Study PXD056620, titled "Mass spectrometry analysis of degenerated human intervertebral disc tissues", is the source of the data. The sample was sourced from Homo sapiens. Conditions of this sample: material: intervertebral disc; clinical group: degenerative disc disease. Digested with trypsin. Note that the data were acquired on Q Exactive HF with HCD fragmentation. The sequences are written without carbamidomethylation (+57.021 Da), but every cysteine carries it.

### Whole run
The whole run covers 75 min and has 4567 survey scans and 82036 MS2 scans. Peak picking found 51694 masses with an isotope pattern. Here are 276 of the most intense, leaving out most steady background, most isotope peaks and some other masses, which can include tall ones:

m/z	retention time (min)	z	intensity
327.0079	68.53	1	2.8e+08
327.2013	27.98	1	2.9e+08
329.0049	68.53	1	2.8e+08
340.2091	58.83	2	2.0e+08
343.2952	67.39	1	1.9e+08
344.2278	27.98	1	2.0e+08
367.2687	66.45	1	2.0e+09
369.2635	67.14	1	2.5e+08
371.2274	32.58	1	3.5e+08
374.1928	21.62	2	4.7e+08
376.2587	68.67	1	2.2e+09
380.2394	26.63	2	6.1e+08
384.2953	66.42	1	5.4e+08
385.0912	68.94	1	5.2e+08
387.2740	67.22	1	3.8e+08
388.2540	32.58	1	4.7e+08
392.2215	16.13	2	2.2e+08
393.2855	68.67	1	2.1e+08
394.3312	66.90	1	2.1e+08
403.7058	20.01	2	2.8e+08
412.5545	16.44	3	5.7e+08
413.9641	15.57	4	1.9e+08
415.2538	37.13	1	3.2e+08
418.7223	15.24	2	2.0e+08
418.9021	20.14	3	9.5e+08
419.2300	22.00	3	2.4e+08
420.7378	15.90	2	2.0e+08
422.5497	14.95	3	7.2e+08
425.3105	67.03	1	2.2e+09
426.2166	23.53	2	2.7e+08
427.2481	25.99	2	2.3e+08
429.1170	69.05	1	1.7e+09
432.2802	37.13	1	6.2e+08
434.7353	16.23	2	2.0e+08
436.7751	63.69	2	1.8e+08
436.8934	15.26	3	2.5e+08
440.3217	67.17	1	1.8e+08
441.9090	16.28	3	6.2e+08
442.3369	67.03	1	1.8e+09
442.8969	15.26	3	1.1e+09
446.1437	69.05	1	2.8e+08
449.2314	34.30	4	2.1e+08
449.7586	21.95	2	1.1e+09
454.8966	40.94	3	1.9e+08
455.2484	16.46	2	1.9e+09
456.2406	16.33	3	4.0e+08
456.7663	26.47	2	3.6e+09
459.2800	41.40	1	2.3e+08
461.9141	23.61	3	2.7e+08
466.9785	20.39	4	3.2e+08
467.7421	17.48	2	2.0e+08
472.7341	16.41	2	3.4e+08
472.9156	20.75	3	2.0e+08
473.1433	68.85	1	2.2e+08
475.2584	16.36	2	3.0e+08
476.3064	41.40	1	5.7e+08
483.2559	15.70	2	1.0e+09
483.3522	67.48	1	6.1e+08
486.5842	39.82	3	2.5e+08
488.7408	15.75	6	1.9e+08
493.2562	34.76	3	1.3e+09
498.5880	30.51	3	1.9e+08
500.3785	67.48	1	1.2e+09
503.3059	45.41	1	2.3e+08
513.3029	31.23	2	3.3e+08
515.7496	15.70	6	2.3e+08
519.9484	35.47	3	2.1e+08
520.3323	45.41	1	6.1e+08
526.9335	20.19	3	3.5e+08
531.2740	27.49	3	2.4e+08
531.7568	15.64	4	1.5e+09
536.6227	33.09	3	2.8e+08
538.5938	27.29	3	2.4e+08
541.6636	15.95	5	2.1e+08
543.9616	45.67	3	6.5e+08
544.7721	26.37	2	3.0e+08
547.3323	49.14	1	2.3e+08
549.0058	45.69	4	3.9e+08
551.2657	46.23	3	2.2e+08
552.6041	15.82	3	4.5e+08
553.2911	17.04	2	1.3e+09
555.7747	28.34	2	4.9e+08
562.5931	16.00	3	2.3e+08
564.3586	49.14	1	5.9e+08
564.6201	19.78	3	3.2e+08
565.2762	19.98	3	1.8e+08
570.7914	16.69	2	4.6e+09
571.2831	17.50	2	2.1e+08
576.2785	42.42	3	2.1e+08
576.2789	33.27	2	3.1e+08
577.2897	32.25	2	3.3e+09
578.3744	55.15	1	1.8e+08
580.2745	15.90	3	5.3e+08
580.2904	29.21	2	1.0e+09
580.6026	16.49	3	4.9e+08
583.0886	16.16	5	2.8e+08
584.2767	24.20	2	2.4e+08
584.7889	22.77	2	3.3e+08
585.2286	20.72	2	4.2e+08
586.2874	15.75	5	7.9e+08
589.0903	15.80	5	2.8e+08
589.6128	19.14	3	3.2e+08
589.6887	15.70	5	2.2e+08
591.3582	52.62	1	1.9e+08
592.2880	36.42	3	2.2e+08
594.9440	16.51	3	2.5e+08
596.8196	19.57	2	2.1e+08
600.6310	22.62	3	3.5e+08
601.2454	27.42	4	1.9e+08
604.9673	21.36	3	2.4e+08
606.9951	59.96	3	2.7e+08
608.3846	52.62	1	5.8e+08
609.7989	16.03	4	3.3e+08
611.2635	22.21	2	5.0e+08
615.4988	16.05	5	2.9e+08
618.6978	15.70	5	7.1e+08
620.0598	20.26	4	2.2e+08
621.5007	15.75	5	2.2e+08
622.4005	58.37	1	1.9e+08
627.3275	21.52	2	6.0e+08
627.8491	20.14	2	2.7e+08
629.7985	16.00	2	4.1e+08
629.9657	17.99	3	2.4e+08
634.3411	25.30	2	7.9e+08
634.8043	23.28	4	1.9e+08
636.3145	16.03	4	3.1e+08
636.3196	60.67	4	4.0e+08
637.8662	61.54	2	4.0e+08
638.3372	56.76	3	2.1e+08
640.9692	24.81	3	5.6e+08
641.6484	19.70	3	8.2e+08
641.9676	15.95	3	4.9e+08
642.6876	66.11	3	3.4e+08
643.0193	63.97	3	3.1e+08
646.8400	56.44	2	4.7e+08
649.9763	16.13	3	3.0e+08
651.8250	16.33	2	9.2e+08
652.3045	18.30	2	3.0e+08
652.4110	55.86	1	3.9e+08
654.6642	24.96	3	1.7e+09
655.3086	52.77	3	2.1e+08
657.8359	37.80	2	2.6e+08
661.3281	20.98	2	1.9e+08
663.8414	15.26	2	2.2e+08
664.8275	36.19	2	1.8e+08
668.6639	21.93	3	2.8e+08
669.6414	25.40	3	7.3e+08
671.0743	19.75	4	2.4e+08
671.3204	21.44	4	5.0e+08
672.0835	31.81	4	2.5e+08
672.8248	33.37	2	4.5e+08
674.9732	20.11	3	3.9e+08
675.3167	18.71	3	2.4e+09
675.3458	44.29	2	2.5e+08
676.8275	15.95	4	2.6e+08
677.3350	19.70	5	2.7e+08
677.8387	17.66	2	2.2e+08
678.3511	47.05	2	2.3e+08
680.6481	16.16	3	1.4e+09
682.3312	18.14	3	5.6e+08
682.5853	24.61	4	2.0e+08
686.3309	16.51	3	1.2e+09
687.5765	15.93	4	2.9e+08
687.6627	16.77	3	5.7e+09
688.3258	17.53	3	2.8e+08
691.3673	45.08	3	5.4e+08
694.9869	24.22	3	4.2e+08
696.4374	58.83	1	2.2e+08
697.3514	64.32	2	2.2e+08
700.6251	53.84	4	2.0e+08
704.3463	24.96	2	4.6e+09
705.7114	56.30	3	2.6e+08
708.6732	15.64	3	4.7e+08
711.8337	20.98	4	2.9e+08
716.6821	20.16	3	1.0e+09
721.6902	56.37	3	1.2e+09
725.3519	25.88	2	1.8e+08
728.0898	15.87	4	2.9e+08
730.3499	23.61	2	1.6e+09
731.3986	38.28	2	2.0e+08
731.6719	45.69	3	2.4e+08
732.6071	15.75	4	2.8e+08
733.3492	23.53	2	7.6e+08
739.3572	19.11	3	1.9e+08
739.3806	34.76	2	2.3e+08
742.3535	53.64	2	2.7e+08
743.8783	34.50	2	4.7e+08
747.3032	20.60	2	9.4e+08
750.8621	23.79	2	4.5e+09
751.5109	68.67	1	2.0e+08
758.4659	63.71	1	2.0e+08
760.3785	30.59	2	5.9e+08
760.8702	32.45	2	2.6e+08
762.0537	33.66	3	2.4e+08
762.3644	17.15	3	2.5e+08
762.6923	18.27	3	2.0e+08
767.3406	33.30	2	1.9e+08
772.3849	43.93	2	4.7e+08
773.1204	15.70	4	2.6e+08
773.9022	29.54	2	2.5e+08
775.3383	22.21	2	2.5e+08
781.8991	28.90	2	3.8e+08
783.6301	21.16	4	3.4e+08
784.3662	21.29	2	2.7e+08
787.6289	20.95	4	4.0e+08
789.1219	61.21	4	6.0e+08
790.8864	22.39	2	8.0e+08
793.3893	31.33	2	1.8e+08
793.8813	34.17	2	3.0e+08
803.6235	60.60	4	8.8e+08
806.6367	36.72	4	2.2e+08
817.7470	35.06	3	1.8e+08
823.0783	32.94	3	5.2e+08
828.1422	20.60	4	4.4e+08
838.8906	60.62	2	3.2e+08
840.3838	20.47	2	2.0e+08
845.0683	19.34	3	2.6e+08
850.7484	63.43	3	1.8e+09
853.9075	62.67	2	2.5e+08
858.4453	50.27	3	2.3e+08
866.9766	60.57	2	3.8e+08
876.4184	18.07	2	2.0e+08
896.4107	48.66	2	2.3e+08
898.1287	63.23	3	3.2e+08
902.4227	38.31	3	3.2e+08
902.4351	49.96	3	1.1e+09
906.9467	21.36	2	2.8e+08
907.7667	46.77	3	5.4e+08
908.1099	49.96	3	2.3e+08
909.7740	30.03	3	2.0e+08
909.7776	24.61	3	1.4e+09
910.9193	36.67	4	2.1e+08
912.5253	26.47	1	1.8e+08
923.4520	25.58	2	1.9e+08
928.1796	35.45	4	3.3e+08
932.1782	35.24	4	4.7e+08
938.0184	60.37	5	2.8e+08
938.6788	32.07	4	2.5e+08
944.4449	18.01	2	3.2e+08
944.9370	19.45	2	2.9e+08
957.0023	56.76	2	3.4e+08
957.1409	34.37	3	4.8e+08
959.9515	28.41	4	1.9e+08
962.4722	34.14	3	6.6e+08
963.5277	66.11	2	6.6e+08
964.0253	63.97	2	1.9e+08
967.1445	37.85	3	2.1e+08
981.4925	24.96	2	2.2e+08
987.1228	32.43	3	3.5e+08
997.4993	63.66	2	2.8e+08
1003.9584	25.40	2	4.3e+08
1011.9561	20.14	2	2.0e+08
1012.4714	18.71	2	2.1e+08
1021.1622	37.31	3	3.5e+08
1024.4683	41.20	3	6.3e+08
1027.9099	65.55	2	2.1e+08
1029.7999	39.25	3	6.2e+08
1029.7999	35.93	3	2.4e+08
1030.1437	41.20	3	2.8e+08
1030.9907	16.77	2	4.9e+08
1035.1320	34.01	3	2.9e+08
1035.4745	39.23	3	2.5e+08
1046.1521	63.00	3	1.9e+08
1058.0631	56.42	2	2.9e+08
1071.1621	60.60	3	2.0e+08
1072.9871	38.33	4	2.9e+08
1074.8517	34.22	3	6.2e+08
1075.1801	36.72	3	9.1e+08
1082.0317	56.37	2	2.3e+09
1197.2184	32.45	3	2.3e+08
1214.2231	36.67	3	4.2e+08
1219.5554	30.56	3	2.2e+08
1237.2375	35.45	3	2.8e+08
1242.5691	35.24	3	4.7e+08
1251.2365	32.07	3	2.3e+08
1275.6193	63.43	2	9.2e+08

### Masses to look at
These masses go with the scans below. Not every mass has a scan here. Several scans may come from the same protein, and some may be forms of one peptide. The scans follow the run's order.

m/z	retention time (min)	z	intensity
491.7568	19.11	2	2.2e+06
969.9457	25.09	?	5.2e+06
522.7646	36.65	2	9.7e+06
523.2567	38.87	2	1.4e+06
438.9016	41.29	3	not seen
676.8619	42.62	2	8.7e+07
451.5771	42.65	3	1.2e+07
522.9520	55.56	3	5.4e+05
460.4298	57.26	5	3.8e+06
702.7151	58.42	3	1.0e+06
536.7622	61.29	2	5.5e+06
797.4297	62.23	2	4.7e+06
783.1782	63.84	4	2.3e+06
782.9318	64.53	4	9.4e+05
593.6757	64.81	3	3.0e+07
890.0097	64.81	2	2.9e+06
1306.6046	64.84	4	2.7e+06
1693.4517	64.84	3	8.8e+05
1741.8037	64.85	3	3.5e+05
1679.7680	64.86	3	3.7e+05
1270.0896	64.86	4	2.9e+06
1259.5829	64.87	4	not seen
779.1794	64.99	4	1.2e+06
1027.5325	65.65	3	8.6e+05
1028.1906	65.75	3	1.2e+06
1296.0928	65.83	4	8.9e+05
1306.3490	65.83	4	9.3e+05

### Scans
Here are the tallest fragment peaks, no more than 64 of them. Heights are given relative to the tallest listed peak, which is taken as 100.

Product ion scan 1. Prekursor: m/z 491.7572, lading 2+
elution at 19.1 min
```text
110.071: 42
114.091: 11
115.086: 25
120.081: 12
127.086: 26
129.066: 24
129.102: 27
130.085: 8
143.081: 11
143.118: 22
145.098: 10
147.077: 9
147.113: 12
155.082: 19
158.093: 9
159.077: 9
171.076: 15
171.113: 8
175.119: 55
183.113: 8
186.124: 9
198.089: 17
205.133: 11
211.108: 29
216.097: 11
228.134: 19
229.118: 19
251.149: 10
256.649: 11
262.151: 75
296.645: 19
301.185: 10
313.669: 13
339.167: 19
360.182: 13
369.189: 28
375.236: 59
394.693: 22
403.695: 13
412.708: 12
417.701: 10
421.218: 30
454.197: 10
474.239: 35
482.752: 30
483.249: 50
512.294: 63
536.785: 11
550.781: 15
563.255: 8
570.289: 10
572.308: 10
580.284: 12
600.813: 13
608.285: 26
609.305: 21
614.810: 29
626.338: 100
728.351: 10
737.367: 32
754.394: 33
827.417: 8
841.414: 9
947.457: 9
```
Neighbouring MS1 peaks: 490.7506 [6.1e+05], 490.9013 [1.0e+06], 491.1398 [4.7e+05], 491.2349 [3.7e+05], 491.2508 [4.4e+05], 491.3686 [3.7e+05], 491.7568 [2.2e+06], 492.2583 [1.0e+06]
Fragment matches:
- y_1 +R, 175.119
- y_2 +S, 262.151
- y_3 +I, 375.236
- y_4 +H, 512.294
- y_4++, 256.649
- y_5 +N, 626.338
- y_5++, 313.669
- y_6 +Q, 754.394
- y_7++ +S, 421.218
- b_2 +[+27.9949]-LS, 229.118
- b_5 +QNH, 608.285
- y_1-NH3, 158.093
- y_5-NH3, 609.305
- y_6-NH3, 737.367
- y_6-NH3++, 369.189
- y_7-NH3++, 412.708
- b_2-H2O, 211.108
- b_3-H2O, 339.167
- b_4-NH3, 454.197
- a_1, 114.091
- a_5, 580.284
- p-H2O++, 482.752
- p-NH3++, 483.249
- internal-SQ-H2O, 198.089
- internal-SQ, 216.097
- internal-HI, 251.149
- immonium H, 110.071
Ranking:
- [+27.9949]-LSQNHISR | high, 90%

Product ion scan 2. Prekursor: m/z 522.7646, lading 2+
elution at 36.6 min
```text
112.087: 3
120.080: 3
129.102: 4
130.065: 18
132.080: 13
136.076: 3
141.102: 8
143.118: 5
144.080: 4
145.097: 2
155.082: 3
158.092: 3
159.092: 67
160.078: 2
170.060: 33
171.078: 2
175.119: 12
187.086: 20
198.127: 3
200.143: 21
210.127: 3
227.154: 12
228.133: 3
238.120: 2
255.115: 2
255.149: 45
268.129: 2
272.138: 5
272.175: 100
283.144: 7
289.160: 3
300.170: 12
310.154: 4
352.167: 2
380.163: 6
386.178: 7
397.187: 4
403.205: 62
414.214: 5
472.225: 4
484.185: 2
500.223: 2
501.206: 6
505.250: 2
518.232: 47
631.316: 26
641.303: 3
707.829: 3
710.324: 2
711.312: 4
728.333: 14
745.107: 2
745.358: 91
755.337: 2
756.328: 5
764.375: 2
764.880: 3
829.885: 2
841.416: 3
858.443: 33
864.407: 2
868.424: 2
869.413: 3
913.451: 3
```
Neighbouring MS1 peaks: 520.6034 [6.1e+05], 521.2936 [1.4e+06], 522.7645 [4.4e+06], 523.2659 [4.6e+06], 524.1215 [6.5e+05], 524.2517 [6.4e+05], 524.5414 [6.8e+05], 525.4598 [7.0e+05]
Fragment matches:
- y_1 +R, 175.119
- y_2 +N, 289.160
- y_3 +N, 403.205
- y_4 +D, 518.232
- y_5 +L, 631.316
- y_6 +N, 745.358
- y_7 +I, 858.443
- b_2 +WI, 300.170
- b_3 +N, 414.214
- y_1-NH3, 158.092
- y_2-NH3, 272.138
- y_3-NH3, 386.178
- y_4-H2O, 500.223
- y_4-NH3, 501.206
- y_6-NH3, 728.333
- y_7-NH3, 841.416
- b_3-NH3, 397.187
- a_2, 272.175
- internal-IN, 228.133
- immonium R-NH3, 112.087
- immonium W, 159.092
Ranking:
- WINLDNNR | very high, 99%

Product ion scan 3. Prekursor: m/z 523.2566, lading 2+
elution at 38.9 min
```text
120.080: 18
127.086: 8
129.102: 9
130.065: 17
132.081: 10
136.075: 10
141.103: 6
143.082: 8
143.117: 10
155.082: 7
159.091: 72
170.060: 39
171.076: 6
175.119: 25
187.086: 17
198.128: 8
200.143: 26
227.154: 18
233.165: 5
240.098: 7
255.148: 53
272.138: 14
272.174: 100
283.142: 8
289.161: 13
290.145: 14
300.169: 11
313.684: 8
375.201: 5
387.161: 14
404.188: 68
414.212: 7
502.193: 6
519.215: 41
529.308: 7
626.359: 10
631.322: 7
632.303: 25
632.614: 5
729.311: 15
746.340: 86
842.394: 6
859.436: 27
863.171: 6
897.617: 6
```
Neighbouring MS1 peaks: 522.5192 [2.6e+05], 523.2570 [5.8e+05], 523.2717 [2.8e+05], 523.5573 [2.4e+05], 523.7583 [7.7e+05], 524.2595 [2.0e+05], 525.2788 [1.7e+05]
Relative to scan 2, the neutral mass is about 0.98 Da heavier. Recurring here: that scan's b_2, b_3, y_1 and y_2. Shifted by that mass: scan 2's y_3 to 404.188, y_4 to 519.215, y_5 to 632.303, y_6 to 746.340.
Fragment matches:
- y_1 +R, 175.119
- y_2 +N, 289.161
- y_3 +N[+0.9840], 404.188
- y_4 +D, 519.215
- y_5 +L, 632.303
- y_6 +N, 746.340
- b_2 +WI, 300.169
- b_3 +N, 414.212
- y_2-NH3, 272.138
- y_3-NH3, 387.161
- y_4-NH3, 502.193
- y_6-NH3, 729.311
- y_7-NH3, 842.394
- a_2, 272.174
- immonium W, 159.091
Ranking:
- WINLDN[+0.9840]NR | moderate, 70%
- WINLDNN[+0.9840]R | very low, 30%
The doubt is over which residue is modified.

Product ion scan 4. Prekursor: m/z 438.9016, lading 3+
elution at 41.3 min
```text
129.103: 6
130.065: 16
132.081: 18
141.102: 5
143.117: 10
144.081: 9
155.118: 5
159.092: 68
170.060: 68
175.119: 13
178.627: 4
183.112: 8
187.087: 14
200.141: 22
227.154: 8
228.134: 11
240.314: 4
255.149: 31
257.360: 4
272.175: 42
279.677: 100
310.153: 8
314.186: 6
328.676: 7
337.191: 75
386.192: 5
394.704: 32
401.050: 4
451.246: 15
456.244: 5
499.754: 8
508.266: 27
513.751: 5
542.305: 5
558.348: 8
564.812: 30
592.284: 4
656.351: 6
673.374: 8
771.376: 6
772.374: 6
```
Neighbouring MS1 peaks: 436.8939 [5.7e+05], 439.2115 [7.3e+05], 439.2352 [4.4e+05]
Fragment matches:
- y_1 +R, 175.119
- y_4 +NRI, 558.348
- y_4++, 279.677
- y_5 +N[+0.9840], 673.374
- y_5++, 337.191
- y_6++ +D, 394.704
- y_7++ +L, 451.246
- y_8++ +N, 508.266
- y_9++ +I, 564.812
- y_5-NH3, 656.351
- y_5-NH3++, 328.676
- y_6-NH3, 771.376
- y_6-NH3++, 386.192
- y_8-NH3++, 499.754
- a_2, 272.175
- internal-IN-CO, 200.141
- internal-IN, 228.134
- internal-INLD, 456.244
- immonium W, 159.092
Ranking:
- WINLDN[+0.9840]NRIR | high, 95%
- WINLDNN[+0.9840]RIR | very low, 5%
The doubt is over which residue is modified.

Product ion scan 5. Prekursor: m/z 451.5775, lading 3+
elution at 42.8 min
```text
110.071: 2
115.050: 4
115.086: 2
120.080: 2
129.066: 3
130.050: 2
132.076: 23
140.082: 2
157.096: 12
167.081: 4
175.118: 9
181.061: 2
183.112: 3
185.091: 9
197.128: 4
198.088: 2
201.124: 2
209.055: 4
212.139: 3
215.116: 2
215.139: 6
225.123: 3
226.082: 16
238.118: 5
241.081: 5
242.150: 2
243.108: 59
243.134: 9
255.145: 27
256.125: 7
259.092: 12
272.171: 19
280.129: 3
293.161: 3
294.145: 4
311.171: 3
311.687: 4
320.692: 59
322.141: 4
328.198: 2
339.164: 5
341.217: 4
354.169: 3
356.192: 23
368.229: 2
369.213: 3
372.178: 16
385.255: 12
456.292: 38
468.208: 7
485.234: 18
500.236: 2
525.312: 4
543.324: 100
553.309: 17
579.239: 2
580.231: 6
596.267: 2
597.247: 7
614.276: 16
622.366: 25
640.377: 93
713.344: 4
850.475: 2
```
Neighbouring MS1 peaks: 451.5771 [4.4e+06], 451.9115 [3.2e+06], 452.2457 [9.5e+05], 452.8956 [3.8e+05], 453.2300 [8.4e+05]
Fragment matches:
- y_1 +R, 175.118
- y_2 +P, 272.171
- y_3 +L, 385.255
- y_4 +A, 456.292
- y_5 +S, 543.324
- y_6 +P, 640.377
- y_6++, 320.692
- b_2 +NQ, 243.108
- b_3 +L, 356.192
- b_4 +E, 485.234
- b_5 +E, 614.276
- b_6 +V, 713.344
- y_2-NH3, 255.145
- y_3-NH3, 368.229
- y_5-H2O, 525.312
- y_6-H2O, 622.366
- y_6-H2O++, 311.687
- y_8-H2O, 850.475
- b_2-NH3, 226.082
- b_3-NH3, 339.164
- b_4-NH3, 468.208
- b_5-H2O, 596.267
- b_5-NH3, 597.247
- a_2, 215.116
- a_3, 328.198
- internal-PS-CO, 157.096
- internal-PS-H2O, 167.081
- internal-PS, 185.091
- internal-VP, 197.128
- internal-LE-CO, 215.139
- internal-LE-H2O, 225.123
- internal-EE-H2O, 241.081
- internal-QL, 242.150
- internal-LE, 243.134
- internal-EE, 259.092
- internal-PSAL, 369.213
- internal-LEE, 372.178
- internal-QLEE, 500.236
Ranking:
- NQLEEVPSALPR | very high, 99%

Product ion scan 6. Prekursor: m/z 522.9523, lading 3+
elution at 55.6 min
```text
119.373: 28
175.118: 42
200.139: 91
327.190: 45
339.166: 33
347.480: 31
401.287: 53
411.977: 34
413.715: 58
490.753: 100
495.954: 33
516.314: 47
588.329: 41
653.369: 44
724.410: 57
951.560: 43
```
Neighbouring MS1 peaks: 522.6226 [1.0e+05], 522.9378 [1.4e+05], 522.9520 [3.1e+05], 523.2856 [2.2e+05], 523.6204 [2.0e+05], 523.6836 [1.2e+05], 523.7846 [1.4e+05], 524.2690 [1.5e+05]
Fragment matches:
- y_1 +R, 175.118
- y_3 +IL, 401.287
- y_4 +N[+0.9840], 516.314
- y_5 +H, 653.369
- y_5++, 327.190
- y_6 +A, 724.410
- y_10-NH3++, 588.329
- a_2, 200.139
Ranking:
- NLM[+15.9949]QLNLAHN[+0.9840]ILR | high, 90%

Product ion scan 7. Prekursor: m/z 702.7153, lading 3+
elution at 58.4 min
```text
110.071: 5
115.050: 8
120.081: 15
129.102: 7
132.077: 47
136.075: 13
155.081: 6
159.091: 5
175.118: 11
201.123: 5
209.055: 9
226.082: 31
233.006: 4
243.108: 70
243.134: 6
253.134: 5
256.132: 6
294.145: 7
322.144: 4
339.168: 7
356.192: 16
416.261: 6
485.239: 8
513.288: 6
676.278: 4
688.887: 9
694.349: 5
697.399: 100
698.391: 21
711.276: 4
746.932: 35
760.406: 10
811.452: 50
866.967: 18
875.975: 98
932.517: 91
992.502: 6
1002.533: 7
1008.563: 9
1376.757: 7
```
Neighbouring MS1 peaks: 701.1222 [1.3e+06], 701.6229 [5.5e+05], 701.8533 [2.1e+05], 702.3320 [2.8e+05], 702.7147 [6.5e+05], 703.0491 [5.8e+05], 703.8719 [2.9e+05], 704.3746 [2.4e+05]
Compared with scan 5, this peptide measures about 753.41 Da heavier. The peaks in common include scan 5's b_2, b_3, b_4 and y_1. Moved by the same mass, divided by the ion's charge: that scan's y_6++ to 697.399 (y_12++ here).
Fragment matches:
- y_1 +R, 175.118
- y_3 +QL, 416.261
- y_12++, 697.399
- y_13++ +V, 746.932
- y_14++ +E, 811.452
- y_15++ +E, 875.975
- y_16++ +L, 932.517
- b_2 +NQ, 243.108
- b_3 +L, 356.192
- b_4 +E, 485.239
- y_8-NH3, 1008.563
- y_12-NH3, 1376.757
- y_12-NH3++, 688.887
- y_15-H2O++, 866.967
- b_2-NH3, 226.082
- b_3-NH3, 339.168
- internal-LE, 243.134
Ranking:
- NQLEEVPSALPRNLEQLR | high, 90%

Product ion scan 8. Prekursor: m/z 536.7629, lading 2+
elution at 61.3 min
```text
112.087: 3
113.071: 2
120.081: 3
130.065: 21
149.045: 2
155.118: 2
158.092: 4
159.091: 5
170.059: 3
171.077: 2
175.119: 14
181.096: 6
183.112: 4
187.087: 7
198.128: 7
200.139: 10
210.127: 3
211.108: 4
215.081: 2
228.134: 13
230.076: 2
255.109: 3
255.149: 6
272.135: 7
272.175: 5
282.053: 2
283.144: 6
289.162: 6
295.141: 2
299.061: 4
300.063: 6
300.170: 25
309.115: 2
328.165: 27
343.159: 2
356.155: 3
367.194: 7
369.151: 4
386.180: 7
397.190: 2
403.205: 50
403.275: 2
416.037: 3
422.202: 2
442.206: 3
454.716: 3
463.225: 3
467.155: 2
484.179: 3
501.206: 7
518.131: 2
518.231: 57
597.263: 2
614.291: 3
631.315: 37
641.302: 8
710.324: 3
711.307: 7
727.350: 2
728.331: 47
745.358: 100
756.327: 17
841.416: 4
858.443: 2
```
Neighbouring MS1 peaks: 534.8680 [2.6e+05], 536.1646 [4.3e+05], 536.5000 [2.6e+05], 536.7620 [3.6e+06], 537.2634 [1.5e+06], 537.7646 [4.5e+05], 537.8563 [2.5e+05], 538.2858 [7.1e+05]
Against scan 2, the neutral mass is about 28.00 Da heavier. Shared peaks include that scan's y_1, y_2, y_3, y_4, y_5, y_6 and y_7. Moved by the same mass: that scan's b_2 to 328.165, b_3 to 442.206.
Fragment matches:
- y_1 +R, 175.119
- y_2 +N, 289.162
- y_3 +N, 403.205
- y_4 +D, 518.231
- y_5 +L, 631.315
- y_6 +N, 745.358
- y_7 +I, 858.443
- b_1 +[+27.9949]-W, 215.081
- b_2 +I, 328.165
- b_3 +N, 442.206
- y_1-NH3, 158.092
- y_2-NH3, 272.135
- y_3-NH3, 386.180
- y_4-NH3, 501.206
- y_5-NH3, 614.291
- y_6-H2O, 727.350
- y_6-NH3, 728.331
- y_7-NH3, 841.416
- a_1, 187.087
- a_2, 300.170
- internal-IN-CO, 200.139
- internal-IN, 228.134
- internal-DN, 230.076
- internal-NLD, 343.159
- immonium R-NH3, 112.087
- immonium W, 159.091
Ranking:
- [+27.9949]-WINLDNNR | high, 90%

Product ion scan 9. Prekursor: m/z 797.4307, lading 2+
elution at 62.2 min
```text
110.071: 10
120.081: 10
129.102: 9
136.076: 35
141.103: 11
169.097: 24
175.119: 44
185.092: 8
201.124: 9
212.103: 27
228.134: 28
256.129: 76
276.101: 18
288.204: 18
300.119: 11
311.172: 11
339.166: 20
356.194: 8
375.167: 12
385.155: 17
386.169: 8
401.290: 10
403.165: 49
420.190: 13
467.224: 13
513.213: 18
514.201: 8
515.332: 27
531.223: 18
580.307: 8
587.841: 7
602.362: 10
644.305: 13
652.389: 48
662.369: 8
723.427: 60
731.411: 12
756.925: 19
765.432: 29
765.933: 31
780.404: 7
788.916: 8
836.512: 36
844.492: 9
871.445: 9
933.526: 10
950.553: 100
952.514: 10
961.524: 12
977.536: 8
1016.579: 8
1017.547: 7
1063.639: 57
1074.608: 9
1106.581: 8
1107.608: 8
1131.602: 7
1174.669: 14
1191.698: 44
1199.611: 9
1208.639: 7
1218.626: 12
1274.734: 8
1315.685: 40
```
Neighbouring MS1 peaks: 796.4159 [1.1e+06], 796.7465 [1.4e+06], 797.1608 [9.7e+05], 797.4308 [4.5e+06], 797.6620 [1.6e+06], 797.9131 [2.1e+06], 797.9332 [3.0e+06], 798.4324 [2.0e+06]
Fragment matches:
- y_1 +R, 175.119
- y_2 +L, 288.204
- y_3 +I, 401.290
- y_4 +N, 515.332
- y_5 +H, 652.389
- y_6 +A, 723.427
- y_7 +L, 836.512
- y_8 +N, 950.553
- y_9 +L, 1063.639
- y_10 +Q, 1191.698
- b_2 +[+27.9949]-NL, 256.129
- b_3 +M[+15.9949], 403.165
- b_4 +Q, 531.223
- b_5 +L, 644.305
- y_8-NH3, 933.526
- y_10-NH3, 1174.669
- y_10-NH3++, 587.841
- y_11-CH4SO, 1274.734
- b_3-CH4SO, 339.166
- b_3-H2O, 385.155
- b_4-CH4SO, 467.224
- b_4-H2O, 513.213
- b_4-NH3, 514.201
- b_5-CH4SO, 580.307
- a_2, 228.134
- a_3, 375.167
- p-CH4SO++, 765.432
- p-NH3++, 788.916
- internal-M[+15.9949]Q, 276.101
- internal-QLN, 356.194
- immonium H, 110.071
- p-CH4SO++ isotope, 765.933
Ranking:
- [+27.9949]-NLM[+15.9949]QLNLAHNILR | high, 85%
- something unlisted | very low, 15%

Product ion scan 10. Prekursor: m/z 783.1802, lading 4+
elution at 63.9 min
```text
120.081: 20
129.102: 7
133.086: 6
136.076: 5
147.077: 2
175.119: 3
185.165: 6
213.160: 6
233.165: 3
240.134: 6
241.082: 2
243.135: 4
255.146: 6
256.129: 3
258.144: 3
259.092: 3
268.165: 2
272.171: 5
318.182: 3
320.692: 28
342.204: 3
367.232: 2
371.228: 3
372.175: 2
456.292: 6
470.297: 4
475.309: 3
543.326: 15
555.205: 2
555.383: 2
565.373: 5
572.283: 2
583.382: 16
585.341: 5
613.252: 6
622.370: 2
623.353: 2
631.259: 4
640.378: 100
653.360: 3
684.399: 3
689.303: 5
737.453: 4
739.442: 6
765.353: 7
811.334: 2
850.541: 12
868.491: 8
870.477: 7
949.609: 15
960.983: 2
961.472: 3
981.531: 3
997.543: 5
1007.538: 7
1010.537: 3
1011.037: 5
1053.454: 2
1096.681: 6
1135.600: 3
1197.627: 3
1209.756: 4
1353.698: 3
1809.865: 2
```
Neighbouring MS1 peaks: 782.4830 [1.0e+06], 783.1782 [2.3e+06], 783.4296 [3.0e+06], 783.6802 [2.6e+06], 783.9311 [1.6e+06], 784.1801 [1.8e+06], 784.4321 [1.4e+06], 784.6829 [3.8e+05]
Compared with scan 5, the neutral mass is about 1776.98 Da heavier. Recurring here: that scan's y_1, y_2, y_4, y_5, y_6 and y_6++.
Fragment matches:
- y_1 +R, 175.119
- y_2 +P, 272.171
- y_4 +AL, 456.292
- y_5 +S, 543.326
- y_6 +P, 640.378
- y_6++, 320.692
- y_7 +V, 739.442
- y_8 +E, 868.491
- y_9 +E, 997.543
- y_12 +N[+0.9840]QL, 1353.698
- y_16++, 960.983
- b_2 +VL, 213.160
- b_3 +E, 342.204
- b_4 +K, 470.297
- b_5 +L, 583.382
- b_7 +PG, 737.453
- b_8 +L, 850.541
- b_9 +V, 949.609
- b_9++, 475.309
- b_10 +F, 1096.681
- b_11 +L, 1209.756
- b_17++, 1010.537
- y_2-NH3, 255.146
- y_6-H2O, 622.370
- y_6-NH3, 623.353
- b_5-H2O, 565.373
- a_2, 185.165
- a_5, 555.383
- internal-EK-H2O, 240.134
- internal-EE-H2O, 241.082
- internal-LE, 243.135
- internal-PSA, 256.129
- internal-EK, 258.144
- internal-EE, 259.092
- internal-LPG, 268.165
- internal-PGLV, 367.232
- internal-LEK, 371.228
- internal-LEE, 372.175
- immonium F, 120.081
- immonium Y, 136.076
- b_17++ isotope, 1011.037
Ranking:
- VLEKLPGLVFLYM[+15.9949]EKN[+0.9840]QLEEVPSALPR | moderate, 70%
- VLEKLPGLVFLYM[+15.9949]EKNQ[+0.9840]LEEVPSALPR | very low, 25%
The doubt is over which residue is modified.

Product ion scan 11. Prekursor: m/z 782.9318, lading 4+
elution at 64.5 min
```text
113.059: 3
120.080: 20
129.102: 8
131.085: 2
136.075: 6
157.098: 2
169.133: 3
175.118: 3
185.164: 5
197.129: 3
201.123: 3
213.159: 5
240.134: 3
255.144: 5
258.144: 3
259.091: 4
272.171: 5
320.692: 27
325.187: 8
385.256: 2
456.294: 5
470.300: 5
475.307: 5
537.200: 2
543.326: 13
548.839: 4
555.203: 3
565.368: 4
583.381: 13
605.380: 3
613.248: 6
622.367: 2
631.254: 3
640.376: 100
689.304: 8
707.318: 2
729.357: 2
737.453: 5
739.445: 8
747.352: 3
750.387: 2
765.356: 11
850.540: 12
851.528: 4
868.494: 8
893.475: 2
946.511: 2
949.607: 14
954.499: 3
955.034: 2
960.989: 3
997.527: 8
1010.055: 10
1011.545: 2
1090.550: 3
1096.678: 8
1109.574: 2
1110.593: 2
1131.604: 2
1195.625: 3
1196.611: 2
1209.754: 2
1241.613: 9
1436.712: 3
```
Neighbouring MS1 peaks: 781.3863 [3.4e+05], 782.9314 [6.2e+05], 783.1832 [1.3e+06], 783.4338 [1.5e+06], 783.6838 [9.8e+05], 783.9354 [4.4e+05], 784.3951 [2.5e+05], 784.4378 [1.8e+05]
Relative to scan 5, the neutral mass is about 1775.99 Da heavier. Shared peaks include scan 5's y_1, y_2, y_3, y_4, y_5, y_6 and y_6++.
Fragment matches:
- y_1 +R, 175.118
- y_2 +P, 272.171
- y_3 +L, 385.256
- y_4 +A, 456.294
- y_5 +S, 543.326
- y_6 +P, 640.376
- y_6++, 320.692
- y_7 +V, 739.445
- y_8 +E, 868.494
- y_9 +E, 997.527
- y_18++, 1090.550
- y_20++ +LV, 1196.611
- b_2 +VL, 213.159
- b_4 +EK, 470.300
- b_5 +L, 583.381
- b_7 +PG, 737.453
- b_8 +L, 850.540
- b_9 +V, 949.607
- b_9++, 475.307
- b_10 +F, 1096.678
- b_10++, 548.839
- b_11 +L, 1209.754
- b_11++, 605.380
- b_17++, 1010.055
- b_20++ +LEE, 1195.625
- y_2-NH3, 255.144
- y_6-H2O, 622.367
- b_5-H2O, 565.368
- a_2, 185.164
- internal-VP-CO, 169.133
- internal-VP, 197.129
- internal-EK-H2O, 240.134
- internal-EK, 258.144
- internal-EE, 259.091
- immonium F, 120.080
- immonium Y, 136.075
Ranking:
- VLEKLPGLVFLYM[+15.9949]EKNQLEEVPSALPR | very high, 99%

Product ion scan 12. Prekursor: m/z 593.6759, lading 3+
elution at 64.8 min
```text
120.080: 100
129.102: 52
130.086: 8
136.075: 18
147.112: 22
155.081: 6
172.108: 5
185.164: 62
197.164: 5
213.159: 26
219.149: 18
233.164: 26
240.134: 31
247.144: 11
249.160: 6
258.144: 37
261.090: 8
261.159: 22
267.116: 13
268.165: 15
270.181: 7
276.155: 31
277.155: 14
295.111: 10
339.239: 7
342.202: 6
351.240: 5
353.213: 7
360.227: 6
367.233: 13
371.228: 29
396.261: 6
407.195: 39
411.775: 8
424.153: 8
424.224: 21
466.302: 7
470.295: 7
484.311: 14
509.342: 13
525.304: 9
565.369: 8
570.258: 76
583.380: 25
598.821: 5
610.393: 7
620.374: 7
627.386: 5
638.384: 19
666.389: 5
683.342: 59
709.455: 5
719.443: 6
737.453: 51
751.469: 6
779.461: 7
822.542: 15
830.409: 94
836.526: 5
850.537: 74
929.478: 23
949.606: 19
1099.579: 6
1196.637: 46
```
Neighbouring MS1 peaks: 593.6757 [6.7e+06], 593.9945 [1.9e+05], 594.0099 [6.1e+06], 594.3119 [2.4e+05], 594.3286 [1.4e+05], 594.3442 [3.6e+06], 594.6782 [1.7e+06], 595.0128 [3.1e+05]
Against scan 11, the neutral mass is about 1349.69 Da lighter. The peaks in common include scan 11's b_2, b_4, b_5, b_7, b_8 and b_9.
Fragment matches:
- y_1 +K, 147.112
- y_2 +E, 276.155
- y_3 +M, 407.195
- y_4 +Y, 570.258
- y_5 +L, 683.342
- y_6 +F, 830.409
- y_7 +V, 929.478
- y_9 +GL, 1099.579
- y_10 +P, 1196.637
- y_10++, 598.821
- b_2 +VL, 213.159
- b_3 +E, 342.202
- b_4 +K, 470.295
- b_5 +L, 583.380
- b_7 +PG, 737.453
- b_8 +L, 850.537
- b_9 +V, 949.606
- y_1-H2O, 129.102
- y_1-NH3, 130.086
- y_2-H2O, 258.144
- b_5-H2O, 565.369
- b_7-H2O, 719.443
- b_7-H2O++, 360.227
- b_9-H2O++, 466.302
- a_2, 185.164
- a_7, 709.455
- a_8, 822.542
- internal-PG, 155.081
- internal-VF-CO, 219.149
- internal-FL-CO, 233.164
- internal-VF, 247.144
- internal-LY-CO, 249.160
- internal-ME, 261.090
- internal-FL, 261.159
- internal-YM-CO, 267.116
- internal-LPG, 268.165
- internal-GLV, 270.181
- internal-LY, 277.155
- internal-YM, 295.111
- internal-KLP, 339.239
- internal-PGLV, 367.233
- internal-LEK, 371.228
- internal-KLPG, 396.261
- internal-YME, 424.153
- internal-FLY, 424.224
- internal-LEKL, 484.311
- internal-PGLVFL, 627.386
- immonium F, 120.080
- immonium Y, 136.075
Ranking:
- VLEKLPGLVFLYMEK | very high, 99%

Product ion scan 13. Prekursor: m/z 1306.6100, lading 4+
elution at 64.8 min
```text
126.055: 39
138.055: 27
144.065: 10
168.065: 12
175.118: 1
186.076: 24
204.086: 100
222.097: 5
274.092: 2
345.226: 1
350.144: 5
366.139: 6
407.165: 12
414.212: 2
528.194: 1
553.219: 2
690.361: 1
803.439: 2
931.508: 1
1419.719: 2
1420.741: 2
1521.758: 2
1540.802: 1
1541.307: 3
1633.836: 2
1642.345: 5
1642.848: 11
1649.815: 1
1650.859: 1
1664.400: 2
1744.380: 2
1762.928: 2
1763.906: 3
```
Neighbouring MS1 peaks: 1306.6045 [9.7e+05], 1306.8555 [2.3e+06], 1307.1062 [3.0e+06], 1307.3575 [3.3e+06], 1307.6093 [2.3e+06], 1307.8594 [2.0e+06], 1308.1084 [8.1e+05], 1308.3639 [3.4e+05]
Fragment matches:
- y_1 +R, 175.118
- y_3 +GL, 345.226
- b_3 +IHY, 414.212
- b_5 +LY, 690.361
- b_6 +L, 803.439
- b_7 +Q, 931.508
- b_11, 1419.719
- b_13 +TE, 1649.815
- b_14 +L, 1762.928
- HexNAc fragment, 138.055
- HexNAc fragment, 144.065
- HexNAc-2H2O, 168.065
- HexNAc-H2O, 186.076
- HexNAc, 204.086
- HexHexNAc, 366.139
- Hex2HexNAc, 528.194
- Y0++, 1540.802
- Y1++, 1642.345
- Y0++ isotope, 1541.307
- Y1++ isotope, 1642.848
Ranking:
- IHYLYLQNNFITELPVESFQNATGLR with an N-glycan of about 2143 Da, composition not settled | high, 90%

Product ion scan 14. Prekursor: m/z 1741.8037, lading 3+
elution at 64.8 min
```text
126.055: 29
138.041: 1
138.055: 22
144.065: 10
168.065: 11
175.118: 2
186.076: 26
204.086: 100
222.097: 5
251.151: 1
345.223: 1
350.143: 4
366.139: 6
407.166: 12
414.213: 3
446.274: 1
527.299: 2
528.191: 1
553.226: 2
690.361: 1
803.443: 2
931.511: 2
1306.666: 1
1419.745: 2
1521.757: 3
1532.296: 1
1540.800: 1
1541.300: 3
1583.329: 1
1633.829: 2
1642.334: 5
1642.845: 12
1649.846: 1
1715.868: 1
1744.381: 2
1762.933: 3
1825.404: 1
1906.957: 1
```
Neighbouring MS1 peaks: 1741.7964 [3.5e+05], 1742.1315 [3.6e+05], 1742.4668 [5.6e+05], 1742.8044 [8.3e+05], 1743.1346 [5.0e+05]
Fragment matches:
- y_1 +R, 175.118
- y_3 +GL, 345.223
- y_4 +T, 446.274
- b_2 +IH, 251.151
- b_3 +Y, 414.213
- b_4 +L, 527.299
- b_5 +Y, 690.361
- b_6 +L, 803.443
- b_7 +Q, 931.511
- b_10 +NNF, 1306.666
- b_11 +I, 1419.745
- b_13 +TE, 1649.846
- b_14 +L, 1762.933
- HexNAc fragment, 138.055
- HexNAc fragment, 144.065
- HexNAc-2H2O, 168.065
- HexNAc-H2O, 186.076
- HexNAc, 204.086
- HexHexNAc, 366.139
- Hex2HexNAc, 528.191
- Y0++, 1540.800
- Y1++, 1642.334
- Y0++ isotope, 1541.300
- Y1++ isotope, 1642.845
Ranking:
- IHYLYLQNNFITELPVESFQNATGLR carrying about 2143 Da of N-glycan of unsettled composition | high, 90%

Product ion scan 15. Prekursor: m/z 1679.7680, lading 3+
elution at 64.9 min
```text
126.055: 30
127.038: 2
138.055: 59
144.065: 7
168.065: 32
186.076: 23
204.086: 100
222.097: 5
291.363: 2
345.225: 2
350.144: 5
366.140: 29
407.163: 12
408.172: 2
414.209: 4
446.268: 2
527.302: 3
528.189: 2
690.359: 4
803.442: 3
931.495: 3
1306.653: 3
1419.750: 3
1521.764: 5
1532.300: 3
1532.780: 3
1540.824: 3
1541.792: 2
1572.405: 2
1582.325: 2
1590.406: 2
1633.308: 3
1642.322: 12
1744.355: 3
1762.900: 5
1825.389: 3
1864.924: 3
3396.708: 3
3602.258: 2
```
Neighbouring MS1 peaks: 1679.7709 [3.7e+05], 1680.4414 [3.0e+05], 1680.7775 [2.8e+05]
Fragment matches:
- y_3 +GLR, 345.225
- y_4 +T, 446.268
- b_3 +IHY, 414.209
- b_4 +L, 527.302
- b_5 +Y, 690.359
- b_6 +L, 803.442
- b_7 +Q, 931.495
- b_10 +NNF, 1306.653
- b_11 +I, 1419.750
- b_14 +TEL, 1762.900
- HexNAc fragment, 138.055
- HexNAc fragment, 144.065
- HexNAc-2H2O, 168.065
- HexNAc-H2O, 186.076
- HexNAc, 204.086
- HexHexNAc, 366.140
- Hex2HexNAc, 528.189
- Y0++, 1540.824
- Y1++, 1642.322
Ranking:
- IHYLYLQNNFITELPVESFQNATGLR carrying about 1956 Da of N-glycan of unsettled composition, taking the precursor as the M+1 isotope peak | high, 90%

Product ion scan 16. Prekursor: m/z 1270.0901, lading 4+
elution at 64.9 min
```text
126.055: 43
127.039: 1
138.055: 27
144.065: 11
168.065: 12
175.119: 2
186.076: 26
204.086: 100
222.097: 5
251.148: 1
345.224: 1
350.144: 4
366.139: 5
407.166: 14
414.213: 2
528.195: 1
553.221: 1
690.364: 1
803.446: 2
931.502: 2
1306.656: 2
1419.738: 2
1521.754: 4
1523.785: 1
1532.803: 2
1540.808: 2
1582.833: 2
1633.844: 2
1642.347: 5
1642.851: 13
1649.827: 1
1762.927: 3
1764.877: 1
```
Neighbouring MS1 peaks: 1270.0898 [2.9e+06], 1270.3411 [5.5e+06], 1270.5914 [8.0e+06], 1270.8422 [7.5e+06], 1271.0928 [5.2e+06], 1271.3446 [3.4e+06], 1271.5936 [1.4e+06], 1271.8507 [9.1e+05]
Fragment matches:
- y_1 +R, 175.119
- y_3 +GL, 345.224
- b_2 +IH, 251.148
- b_3 +Y, 414.213
- b_5 +LY, 690.364
- b_6 +L, 803.446
- b_7 +Q, 931.502
- b_10 +NNF, 1306.656
- b_11 +I, 1419.738
- b_13 +TE, 1649.827
- b_14 +L, 1762.927
- HexNAc fragment, 138.055
- HexNAc fragment, 144.065
- HexNAc-2H2O, 168.065
- HexNAc-H2O, 186.076
- HexNAc, 204.086
- HexHexNAc, 366.139
- Hex2HexNAc, 528.195
- Y0++, 1540.808
- Y1++, 1642.347
- Y1++ isotope, 1642.851
Ranking:
- IHYLYLQNNFITELPVESFQNATGLR with an N-glycan of about 1997 Da, composition not settled | high, 90%

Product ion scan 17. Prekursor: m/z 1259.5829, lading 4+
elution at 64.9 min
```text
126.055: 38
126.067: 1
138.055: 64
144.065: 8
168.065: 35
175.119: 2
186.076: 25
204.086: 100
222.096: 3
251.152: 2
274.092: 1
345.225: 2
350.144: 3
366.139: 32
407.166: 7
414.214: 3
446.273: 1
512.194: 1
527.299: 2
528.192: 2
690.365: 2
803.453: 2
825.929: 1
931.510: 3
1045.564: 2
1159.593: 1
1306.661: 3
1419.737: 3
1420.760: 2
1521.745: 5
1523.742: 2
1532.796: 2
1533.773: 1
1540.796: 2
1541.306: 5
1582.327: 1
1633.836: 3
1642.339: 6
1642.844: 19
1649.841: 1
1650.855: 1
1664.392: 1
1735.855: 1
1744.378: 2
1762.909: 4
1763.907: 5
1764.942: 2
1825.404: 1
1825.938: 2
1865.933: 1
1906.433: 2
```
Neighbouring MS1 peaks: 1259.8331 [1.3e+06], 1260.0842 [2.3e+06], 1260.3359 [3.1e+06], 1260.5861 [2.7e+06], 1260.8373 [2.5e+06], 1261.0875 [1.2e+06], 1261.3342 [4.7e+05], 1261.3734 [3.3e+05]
Fragment matches:
- y_1 +R, 175.119
- y_3 +GL, 345.225
- y_4 +T, 446.273
- b_2 +IH, 251.152
- b_3 +Y, 414.214
- b_4 +L, 527.299
- b_5 +Y, 690.365
- b_6 +L, 803.453
- b_7 +Q, 931.510
- b_8 +N, 1045.564
- b_9 +N, 1159.593
- b_10 +F, 1306.661
- b_11 +I, 1419.737
- b_13 +TE, 1649.841
- b_14 +L, 1762.909
- HexNAc fragment, 138.055
- HexNAc fragment, 144.065
- HexNAc-2H2O, 168.065
- HexNAc-H2O, 186.076
- HexNAc, 204.086
- NeuAc-H2O, 274.092
- HexHexNAc, 366.139
- Hex2HexNAc, 528.192
- Y0++, 1540.796
- Y1++, 1642.339
- Y0++ isotope, 1541.306
- Y1++ isotope, 1642.844
- b_13 isotope, 1650.855
- b_14 isotope, 1763.907
Ranking:
- IHYLYLQNNFITELPVESFQNATGLR plus an N-glycan near 1955 Da; its composition is open | high, 90%

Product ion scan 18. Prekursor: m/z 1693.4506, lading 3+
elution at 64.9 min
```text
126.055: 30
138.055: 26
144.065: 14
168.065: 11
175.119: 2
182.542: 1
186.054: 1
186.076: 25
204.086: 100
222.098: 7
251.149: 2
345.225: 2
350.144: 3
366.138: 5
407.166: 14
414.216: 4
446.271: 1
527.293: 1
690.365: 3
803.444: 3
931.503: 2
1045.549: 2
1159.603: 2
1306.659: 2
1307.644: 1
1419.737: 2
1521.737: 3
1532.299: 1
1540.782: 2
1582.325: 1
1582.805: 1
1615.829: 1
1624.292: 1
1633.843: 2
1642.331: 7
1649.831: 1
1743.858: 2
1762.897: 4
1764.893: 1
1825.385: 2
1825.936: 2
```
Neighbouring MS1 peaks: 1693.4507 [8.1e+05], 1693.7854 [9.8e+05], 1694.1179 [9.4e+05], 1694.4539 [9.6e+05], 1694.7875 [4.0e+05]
Fragment matches:
- y_1 +R, 175.119
- y_3 +GL, 345.225
- y_4 +T, 446.271
- b_2 +IH, 251.149
- b_3 +Y, 414.216
- b_4 +L, 527.293
- b_5 +Y, 690.365
- b_6 +L, 803.444
- b_7 +Q, 931.503
- b_8 +N, 1045.549
- b_9 +N, 1159.603
- b_10 +F, 1306.659
- b_11 +I, 1419.737
- b_13 +TE, 1649.831
- b_14 +L, 1762.897
- HexNAc fragment, 138.055
- HexNAc fragment, 144.065
- HexNAc-2H2O, 168.065
- HexNAc-H2O, 186.076
- HexNAc, 204.086
- HexHexNAc, 366.138
- Y0++, 1540.782
- Y1++, 1642.331
- Y2++, 1743.858
Ranking:
- IHYLYLQNNFITELPVESFQNATGLR carrying about 1997 Da of N-glycan of unsettled composition, taking the precursor as the M+1 isotope peak | high, 90%

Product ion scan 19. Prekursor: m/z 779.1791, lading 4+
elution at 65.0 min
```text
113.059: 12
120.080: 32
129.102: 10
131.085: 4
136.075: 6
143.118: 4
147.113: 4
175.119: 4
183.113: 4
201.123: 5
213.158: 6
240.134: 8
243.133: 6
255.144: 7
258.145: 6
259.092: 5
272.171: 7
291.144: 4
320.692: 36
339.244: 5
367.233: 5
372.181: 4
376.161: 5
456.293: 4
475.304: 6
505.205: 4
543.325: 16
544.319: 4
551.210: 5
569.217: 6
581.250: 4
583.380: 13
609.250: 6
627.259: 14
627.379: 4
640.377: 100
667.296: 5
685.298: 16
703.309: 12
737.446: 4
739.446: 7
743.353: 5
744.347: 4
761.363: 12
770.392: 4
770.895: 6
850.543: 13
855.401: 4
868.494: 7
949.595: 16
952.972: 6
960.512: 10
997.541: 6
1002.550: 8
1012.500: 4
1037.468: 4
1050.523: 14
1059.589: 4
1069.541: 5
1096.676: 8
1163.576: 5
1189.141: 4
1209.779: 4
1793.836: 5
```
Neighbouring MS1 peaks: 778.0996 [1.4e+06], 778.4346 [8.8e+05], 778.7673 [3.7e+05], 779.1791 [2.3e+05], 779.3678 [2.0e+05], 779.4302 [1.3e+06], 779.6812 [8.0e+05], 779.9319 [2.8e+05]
Against scan 11, this peptide measures about 15.01 Da lighter. Recurring here: that scan's y_2, y_4, y_5, y_6, y_6++, y_7, y_8 and y_9. Shifted by that mass, divided by the ion's charge: that scan's b_17++ to 1002.550.
Fragment matches:
- y_1 +R, 175.119
- y_2 +P, 272.171
- y_4 +AL, 456.293
- y_5 +S, 543.325
- y_6 +P, 640.377
- y_6++, 320.692
- y_7 +V, 739.446
- y_8 +E, 868.494
- y_9 +E, 997.541
- y_16++, 952.972
- y_20++, 1189.141
- b_2 +VL, 213.158
- b_5 +EKL, 583.380
- b_7 +PG, 737.446
- b_8 +L, 850.543
- b_9 +V, 949.595
- b_9++, 475.304
- b_10 +F, 1096.676
- b_11 +L, 1209.779
- b_17++, 1002.550
- y_2-NH3, 255.144
- internal-EK-H2O, 240.134
- internal-LE, 243.133
- internal-EK, 258.145
- internal-EE, 259.092
- internal-PGLV, 367.233
- immonium F, 120.080
- immonium Y, 136.075
Ranking:
- VLEKLPGLVFLYMEKN[+0.9840]QLEEVPSALPR | moderate, 65%
- VLEKLPGLVFLYMEKNQ[+0.9840]LEEVPSALPR | very low, 25%
The doubt is over which residue is modified.

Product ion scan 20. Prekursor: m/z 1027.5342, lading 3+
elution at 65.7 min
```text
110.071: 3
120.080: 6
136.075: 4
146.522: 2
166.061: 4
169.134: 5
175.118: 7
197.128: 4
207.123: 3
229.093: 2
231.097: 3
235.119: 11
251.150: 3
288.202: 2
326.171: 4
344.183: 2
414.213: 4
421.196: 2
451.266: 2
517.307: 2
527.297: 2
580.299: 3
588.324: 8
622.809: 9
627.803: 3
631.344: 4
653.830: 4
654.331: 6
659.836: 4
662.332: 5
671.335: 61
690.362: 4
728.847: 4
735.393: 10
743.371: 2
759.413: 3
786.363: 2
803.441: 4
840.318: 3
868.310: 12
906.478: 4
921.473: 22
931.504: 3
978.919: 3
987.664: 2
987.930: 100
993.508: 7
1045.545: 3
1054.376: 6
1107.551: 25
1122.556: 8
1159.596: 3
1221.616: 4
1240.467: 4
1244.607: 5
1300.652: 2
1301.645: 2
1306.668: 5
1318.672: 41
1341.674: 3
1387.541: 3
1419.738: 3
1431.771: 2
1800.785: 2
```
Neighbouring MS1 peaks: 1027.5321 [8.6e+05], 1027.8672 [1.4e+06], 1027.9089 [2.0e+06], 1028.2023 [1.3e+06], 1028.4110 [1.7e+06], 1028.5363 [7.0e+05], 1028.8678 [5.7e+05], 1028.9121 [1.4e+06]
Fragment matches:
- y_1 +R, 175.118
- y_2 +L, 288.202
- y_5 +ATG, 517.307
- y_6 +N, 631.344
- y_7 +Q, 759.413
- y_8 +F, 906.478
- y_9 +S, 993.508
- y_10 +E, 1122.556
- y_11 +V, 1221.616
- y_12 +P, 1318.672
- y_12++, 659.836
- y_13 +L, 1431.771
- b_2 +IH, 251.150
- b_3 +Y, 414.213
- b_4 +L, 527.297
- b_5 +Y, 690.362
- b_6 +L, 803.441
- b_7 +Q, 931.504
- b_8 +N, 1045.545
- b_9 +N, 1159.596
- b_9++, 580.299
- b_10 +F, 1306.668
- b_10++, 653.830
- b_11 +I, 1419.738
- y_12-H2O, 1300.652
- y_12-NH3, 1301.645
- b_15-H2O++, 921.473
- internal-PVE, 326.171
- internal-ITE, 344.183
- immonium H, 110.071
- immonium F, 120.080
- immonium Y, 136.075
- b_10++ isotope, 654.331
Ranking:
- IHYLYLQNNFITELPVESFQNATGLR | very high, 99%

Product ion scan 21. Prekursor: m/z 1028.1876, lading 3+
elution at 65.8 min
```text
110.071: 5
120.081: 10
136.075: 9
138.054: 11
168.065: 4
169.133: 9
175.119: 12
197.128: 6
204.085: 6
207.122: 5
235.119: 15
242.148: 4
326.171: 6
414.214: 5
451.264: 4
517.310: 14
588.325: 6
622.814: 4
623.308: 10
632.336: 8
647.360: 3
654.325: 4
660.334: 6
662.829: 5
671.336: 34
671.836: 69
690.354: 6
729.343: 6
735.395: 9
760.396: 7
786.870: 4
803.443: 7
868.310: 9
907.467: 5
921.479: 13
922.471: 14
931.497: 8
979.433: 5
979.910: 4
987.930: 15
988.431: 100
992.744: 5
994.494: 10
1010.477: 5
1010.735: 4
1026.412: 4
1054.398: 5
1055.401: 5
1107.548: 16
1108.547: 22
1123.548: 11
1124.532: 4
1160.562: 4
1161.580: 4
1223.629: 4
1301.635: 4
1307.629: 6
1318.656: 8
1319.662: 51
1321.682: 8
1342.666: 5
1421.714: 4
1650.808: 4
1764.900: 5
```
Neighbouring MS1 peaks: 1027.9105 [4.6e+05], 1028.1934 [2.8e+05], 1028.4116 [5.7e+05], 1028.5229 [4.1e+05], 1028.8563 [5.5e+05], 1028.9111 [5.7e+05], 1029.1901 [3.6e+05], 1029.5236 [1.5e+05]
Fragment matches:
- y_1 +R, 175.119
- y_5, 517.310
- y_6 +N[+0.9840], 632.336
- y_7 +Q, 760.396
- y_8 +F, 907.467
- y_9 +S, 994.494
- y_10 +E, 1123.548
- y_12 +PV, 1319.662
- y_12++, 660.334
- b_3 +IHY, 414.214
- b_5 +LY, 690.354
- b_6 +L, 803.443
- b_7 +Q, 931.497
- b_9 +N[+0.9840]N, 1160.562
- b_10 +F, 1307.629
- b_10++, 654.325
- b_13 +ITE, 1650.808
- y_12-H2O, 1301.635
- b_15-NH3++, 922.471
- internal-PVE, 326.171
- immonium H, 110.071
- immonium F, 120.081
- immonium Y, 136.075
Ranking:
- IHYLYLQN[+0.9840]NFITELPVESFQN[+0.9840]ATGLR | low, 50%
- IHYLYLQNN[+0.9840]FITELPVESFQN[+0.9840]ATGLR | low, 45%
The doubt is over which residue is modified.

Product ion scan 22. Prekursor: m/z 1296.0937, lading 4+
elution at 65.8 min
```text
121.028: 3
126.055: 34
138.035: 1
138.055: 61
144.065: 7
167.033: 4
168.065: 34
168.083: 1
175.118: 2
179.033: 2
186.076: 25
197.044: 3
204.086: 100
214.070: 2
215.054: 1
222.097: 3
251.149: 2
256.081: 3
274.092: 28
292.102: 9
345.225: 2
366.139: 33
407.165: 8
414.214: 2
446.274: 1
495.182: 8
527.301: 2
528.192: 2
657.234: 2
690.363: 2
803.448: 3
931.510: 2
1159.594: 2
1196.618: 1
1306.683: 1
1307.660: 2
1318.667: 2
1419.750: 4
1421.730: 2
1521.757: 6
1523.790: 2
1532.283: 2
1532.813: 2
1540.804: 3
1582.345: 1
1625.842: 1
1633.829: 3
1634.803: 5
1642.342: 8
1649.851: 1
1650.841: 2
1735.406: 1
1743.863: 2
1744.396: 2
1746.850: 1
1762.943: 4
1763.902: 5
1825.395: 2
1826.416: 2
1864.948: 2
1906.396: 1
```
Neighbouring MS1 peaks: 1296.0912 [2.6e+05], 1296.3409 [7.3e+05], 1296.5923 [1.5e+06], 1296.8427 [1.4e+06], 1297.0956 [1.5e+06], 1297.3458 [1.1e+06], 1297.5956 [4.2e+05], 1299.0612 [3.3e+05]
Fragment matches:
- y_1 +R, 175.118
- y_3 +GL, 345.225
- y_4 +T, 446.274
- y_12, 1318.667
- b_2 +IH, 251.149
- b_3 +Y, 414.214
- b_4 +L, 527.301
- b_5 +Y, 690.363
- b_6 +L, 803.448
- b_7 +Q, 931.510
- b_9 +NN, 1159.594
- b_10 +F, 1306.683
- b_11 +I, 1419.750
- b_13 +TE, 1649.851
- b_14 +L, 1762.943
- HexNAc fragment, 138.055
- HexNAc fragment, 144.065
- HexNAc-2H2O, 168.065
- HexNAc-H2O, 186.076
- HexNAc, 204.086
- NeuAc-H2O, 274.092
- NeuAc, 292.102
- HexHexNAc, 366.139
- Hex2HexNAc, 528.192
- HexHexNAcNeuAc, 657.234
- Y0++, 1540.804
- Y1++, 1642.342
- Y2++, 1743.863
Ranking:
- IHYLYLQNNFITELPVESFQNATGLR plus an N-glycan near 2101 Da; its composition is open | high, 90%

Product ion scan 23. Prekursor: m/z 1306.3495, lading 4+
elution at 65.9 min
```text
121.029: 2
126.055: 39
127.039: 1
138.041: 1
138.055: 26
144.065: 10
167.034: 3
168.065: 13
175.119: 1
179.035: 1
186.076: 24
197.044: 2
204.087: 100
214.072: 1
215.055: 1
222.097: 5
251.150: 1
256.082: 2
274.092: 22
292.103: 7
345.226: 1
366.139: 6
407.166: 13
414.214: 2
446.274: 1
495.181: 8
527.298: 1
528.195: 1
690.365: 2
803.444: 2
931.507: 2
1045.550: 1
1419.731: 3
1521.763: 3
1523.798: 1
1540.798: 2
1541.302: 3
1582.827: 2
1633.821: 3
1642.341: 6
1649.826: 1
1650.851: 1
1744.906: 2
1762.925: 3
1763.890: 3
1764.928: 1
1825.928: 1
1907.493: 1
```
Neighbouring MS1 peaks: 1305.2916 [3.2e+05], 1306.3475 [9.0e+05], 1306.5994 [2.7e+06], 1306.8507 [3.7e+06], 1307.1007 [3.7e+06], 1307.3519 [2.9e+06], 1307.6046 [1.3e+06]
Fragment matches:
- y_1 +R, 175.119
- y_3 +GL, 345.226
- y_4 +T, 446.274
- b_2 +IH, 251.150
- b_3 +Y, 414.214
- b_4 +L, 527.298
- b_5 +Y, 690.365
- b_6 +L, 803.444
- b_7 +Q, 931.507
- b_8 +N, 1045.550
- b_11 +NFI, 1419.731
- b_13 +TE, 1649.826
- b_14 +L, 1762.925
- b_14-H2O, 1744.906
- HexNAc fragment, 138.055
- HexNAc fragment, 144.065
- HexNAc-2H2O, 168.065
- HexNAc-H2O, 186.076
- HexNAc, 204.087
- NeuAc-H2O, 274.092
- NeuAc, 292.103
- HexHexNAc, 366.139
- Hex2HexNAc, 528.195
- Y0++, 1540.798
- Y1++, 1642.341
- Y0++ isotope, 1541.302
Ranking:
- IHYLYLQNNFITELPVESFQNATGLR, glycosylated (about 2142 Da of glycan, composition uncertain) | high, 90%

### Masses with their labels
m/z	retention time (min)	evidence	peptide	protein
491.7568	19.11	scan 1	[+27.9949]-LSQNHISR	PRELP
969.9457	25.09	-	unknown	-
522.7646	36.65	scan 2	WINLDNNR	PRELP
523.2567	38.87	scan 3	WINLDN[+0.9840]NR (site uncertain)	PRELP
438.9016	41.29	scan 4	WINLDN[+0.9840]NRIR (site uncertain)	PRELP
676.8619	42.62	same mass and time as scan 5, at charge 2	NQLEEVPSALPR	PRELP
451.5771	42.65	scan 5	NQLEEVPSALPR	PRELP
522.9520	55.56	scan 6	NLM[+15.9949]QLNLAHN[+0.9840]ILR	PRELP
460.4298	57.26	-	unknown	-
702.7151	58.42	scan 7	NQLEEVPSALPRNLEQLR	PRELP
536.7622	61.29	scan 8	[+27.9949]-WINLDNNR	PRELP
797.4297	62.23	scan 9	[+27.9949]-NLM[+15.9949]QLNLAHNILR	PRELP
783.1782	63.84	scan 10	VLEKLPGLVFLYM[+15.9949]EKN[+0.9840]QLEEVPSALPR (site uncertain)	PRELP
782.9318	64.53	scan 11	VLEKLPGLVFLYM[+15.9949]EKNQLEEVPSALPR	PRELP
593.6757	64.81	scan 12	VLEKLPGLVFLYMEK	PRELP
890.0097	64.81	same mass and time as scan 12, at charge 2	VLEKLPGLVFLYMEK	PRELP
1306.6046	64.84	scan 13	IHYLYLQNNFITELPVESFQNATGLR carrying about 2143 Da of N-glycan of unsettled composition	PRELP
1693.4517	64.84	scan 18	IHYLYLQNNFITELPVESFQNATGLR plus an N-glycan near 1997 Da; its composition is open, taking the precursor as the M+1 isotope peak	PRELP
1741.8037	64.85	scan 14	IHYLYLQNNFITELPVESFQNATGLR with an N-glycan of about 2143 Da, composition not settled	PRELP
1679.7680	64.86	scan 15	IHYLYLQNNFITELPVESFQNATGLR carrying about 1956 Da of N-glycan of unsettled composition, taking the precursor as the M+1 isotope peak	PRELP
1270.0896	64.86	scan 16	IHYLYLQNNFITELPVESFQNATGLR, glycosylated (about 1997 Da of glycan, composition uncertain)	PRELP
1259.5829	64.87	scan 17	IHYLYLQNNFITELPVESFQNATGLR with an N-glycan of about 1955 Da, composition not settled	PRELP
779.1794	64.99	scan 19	VLEKLPGLVFLYMEKN[+0.9840]QLEEVPSALPR (site uncertain)	PRELP
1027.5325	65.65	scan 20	IHYLYLQNNFITELPVESFQNATGLR	PRELP
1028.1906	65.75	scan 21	IHYLYLQN[+0.9840]NFITELPVESFQN[+0.9840]ATGLR (site uncertain)	PRELP
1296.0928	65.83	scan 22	IHYLYLQNNFITELPVESFQNATGLR, glycosylated (about 2101 Da of glycan, composition uncertain)	PRELP
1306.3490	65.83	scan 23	IHYLYLQNNFITELPVESFQNATGLR plus an N-glycan near 2142 Da; its composition is open	PRELP

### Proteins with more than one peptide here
- Scans 1, 2, 3, 4, 5, 6, 7, 8, 9, 10, 11, 12, 13, 14, 15, 16, 17, 18, 19, 20, 21, 22 and 23: 9 peptides of Prolargin (PRELP, P51888). These scans cover residues 104-139, 145-185 and 222-234 of its 382 residues.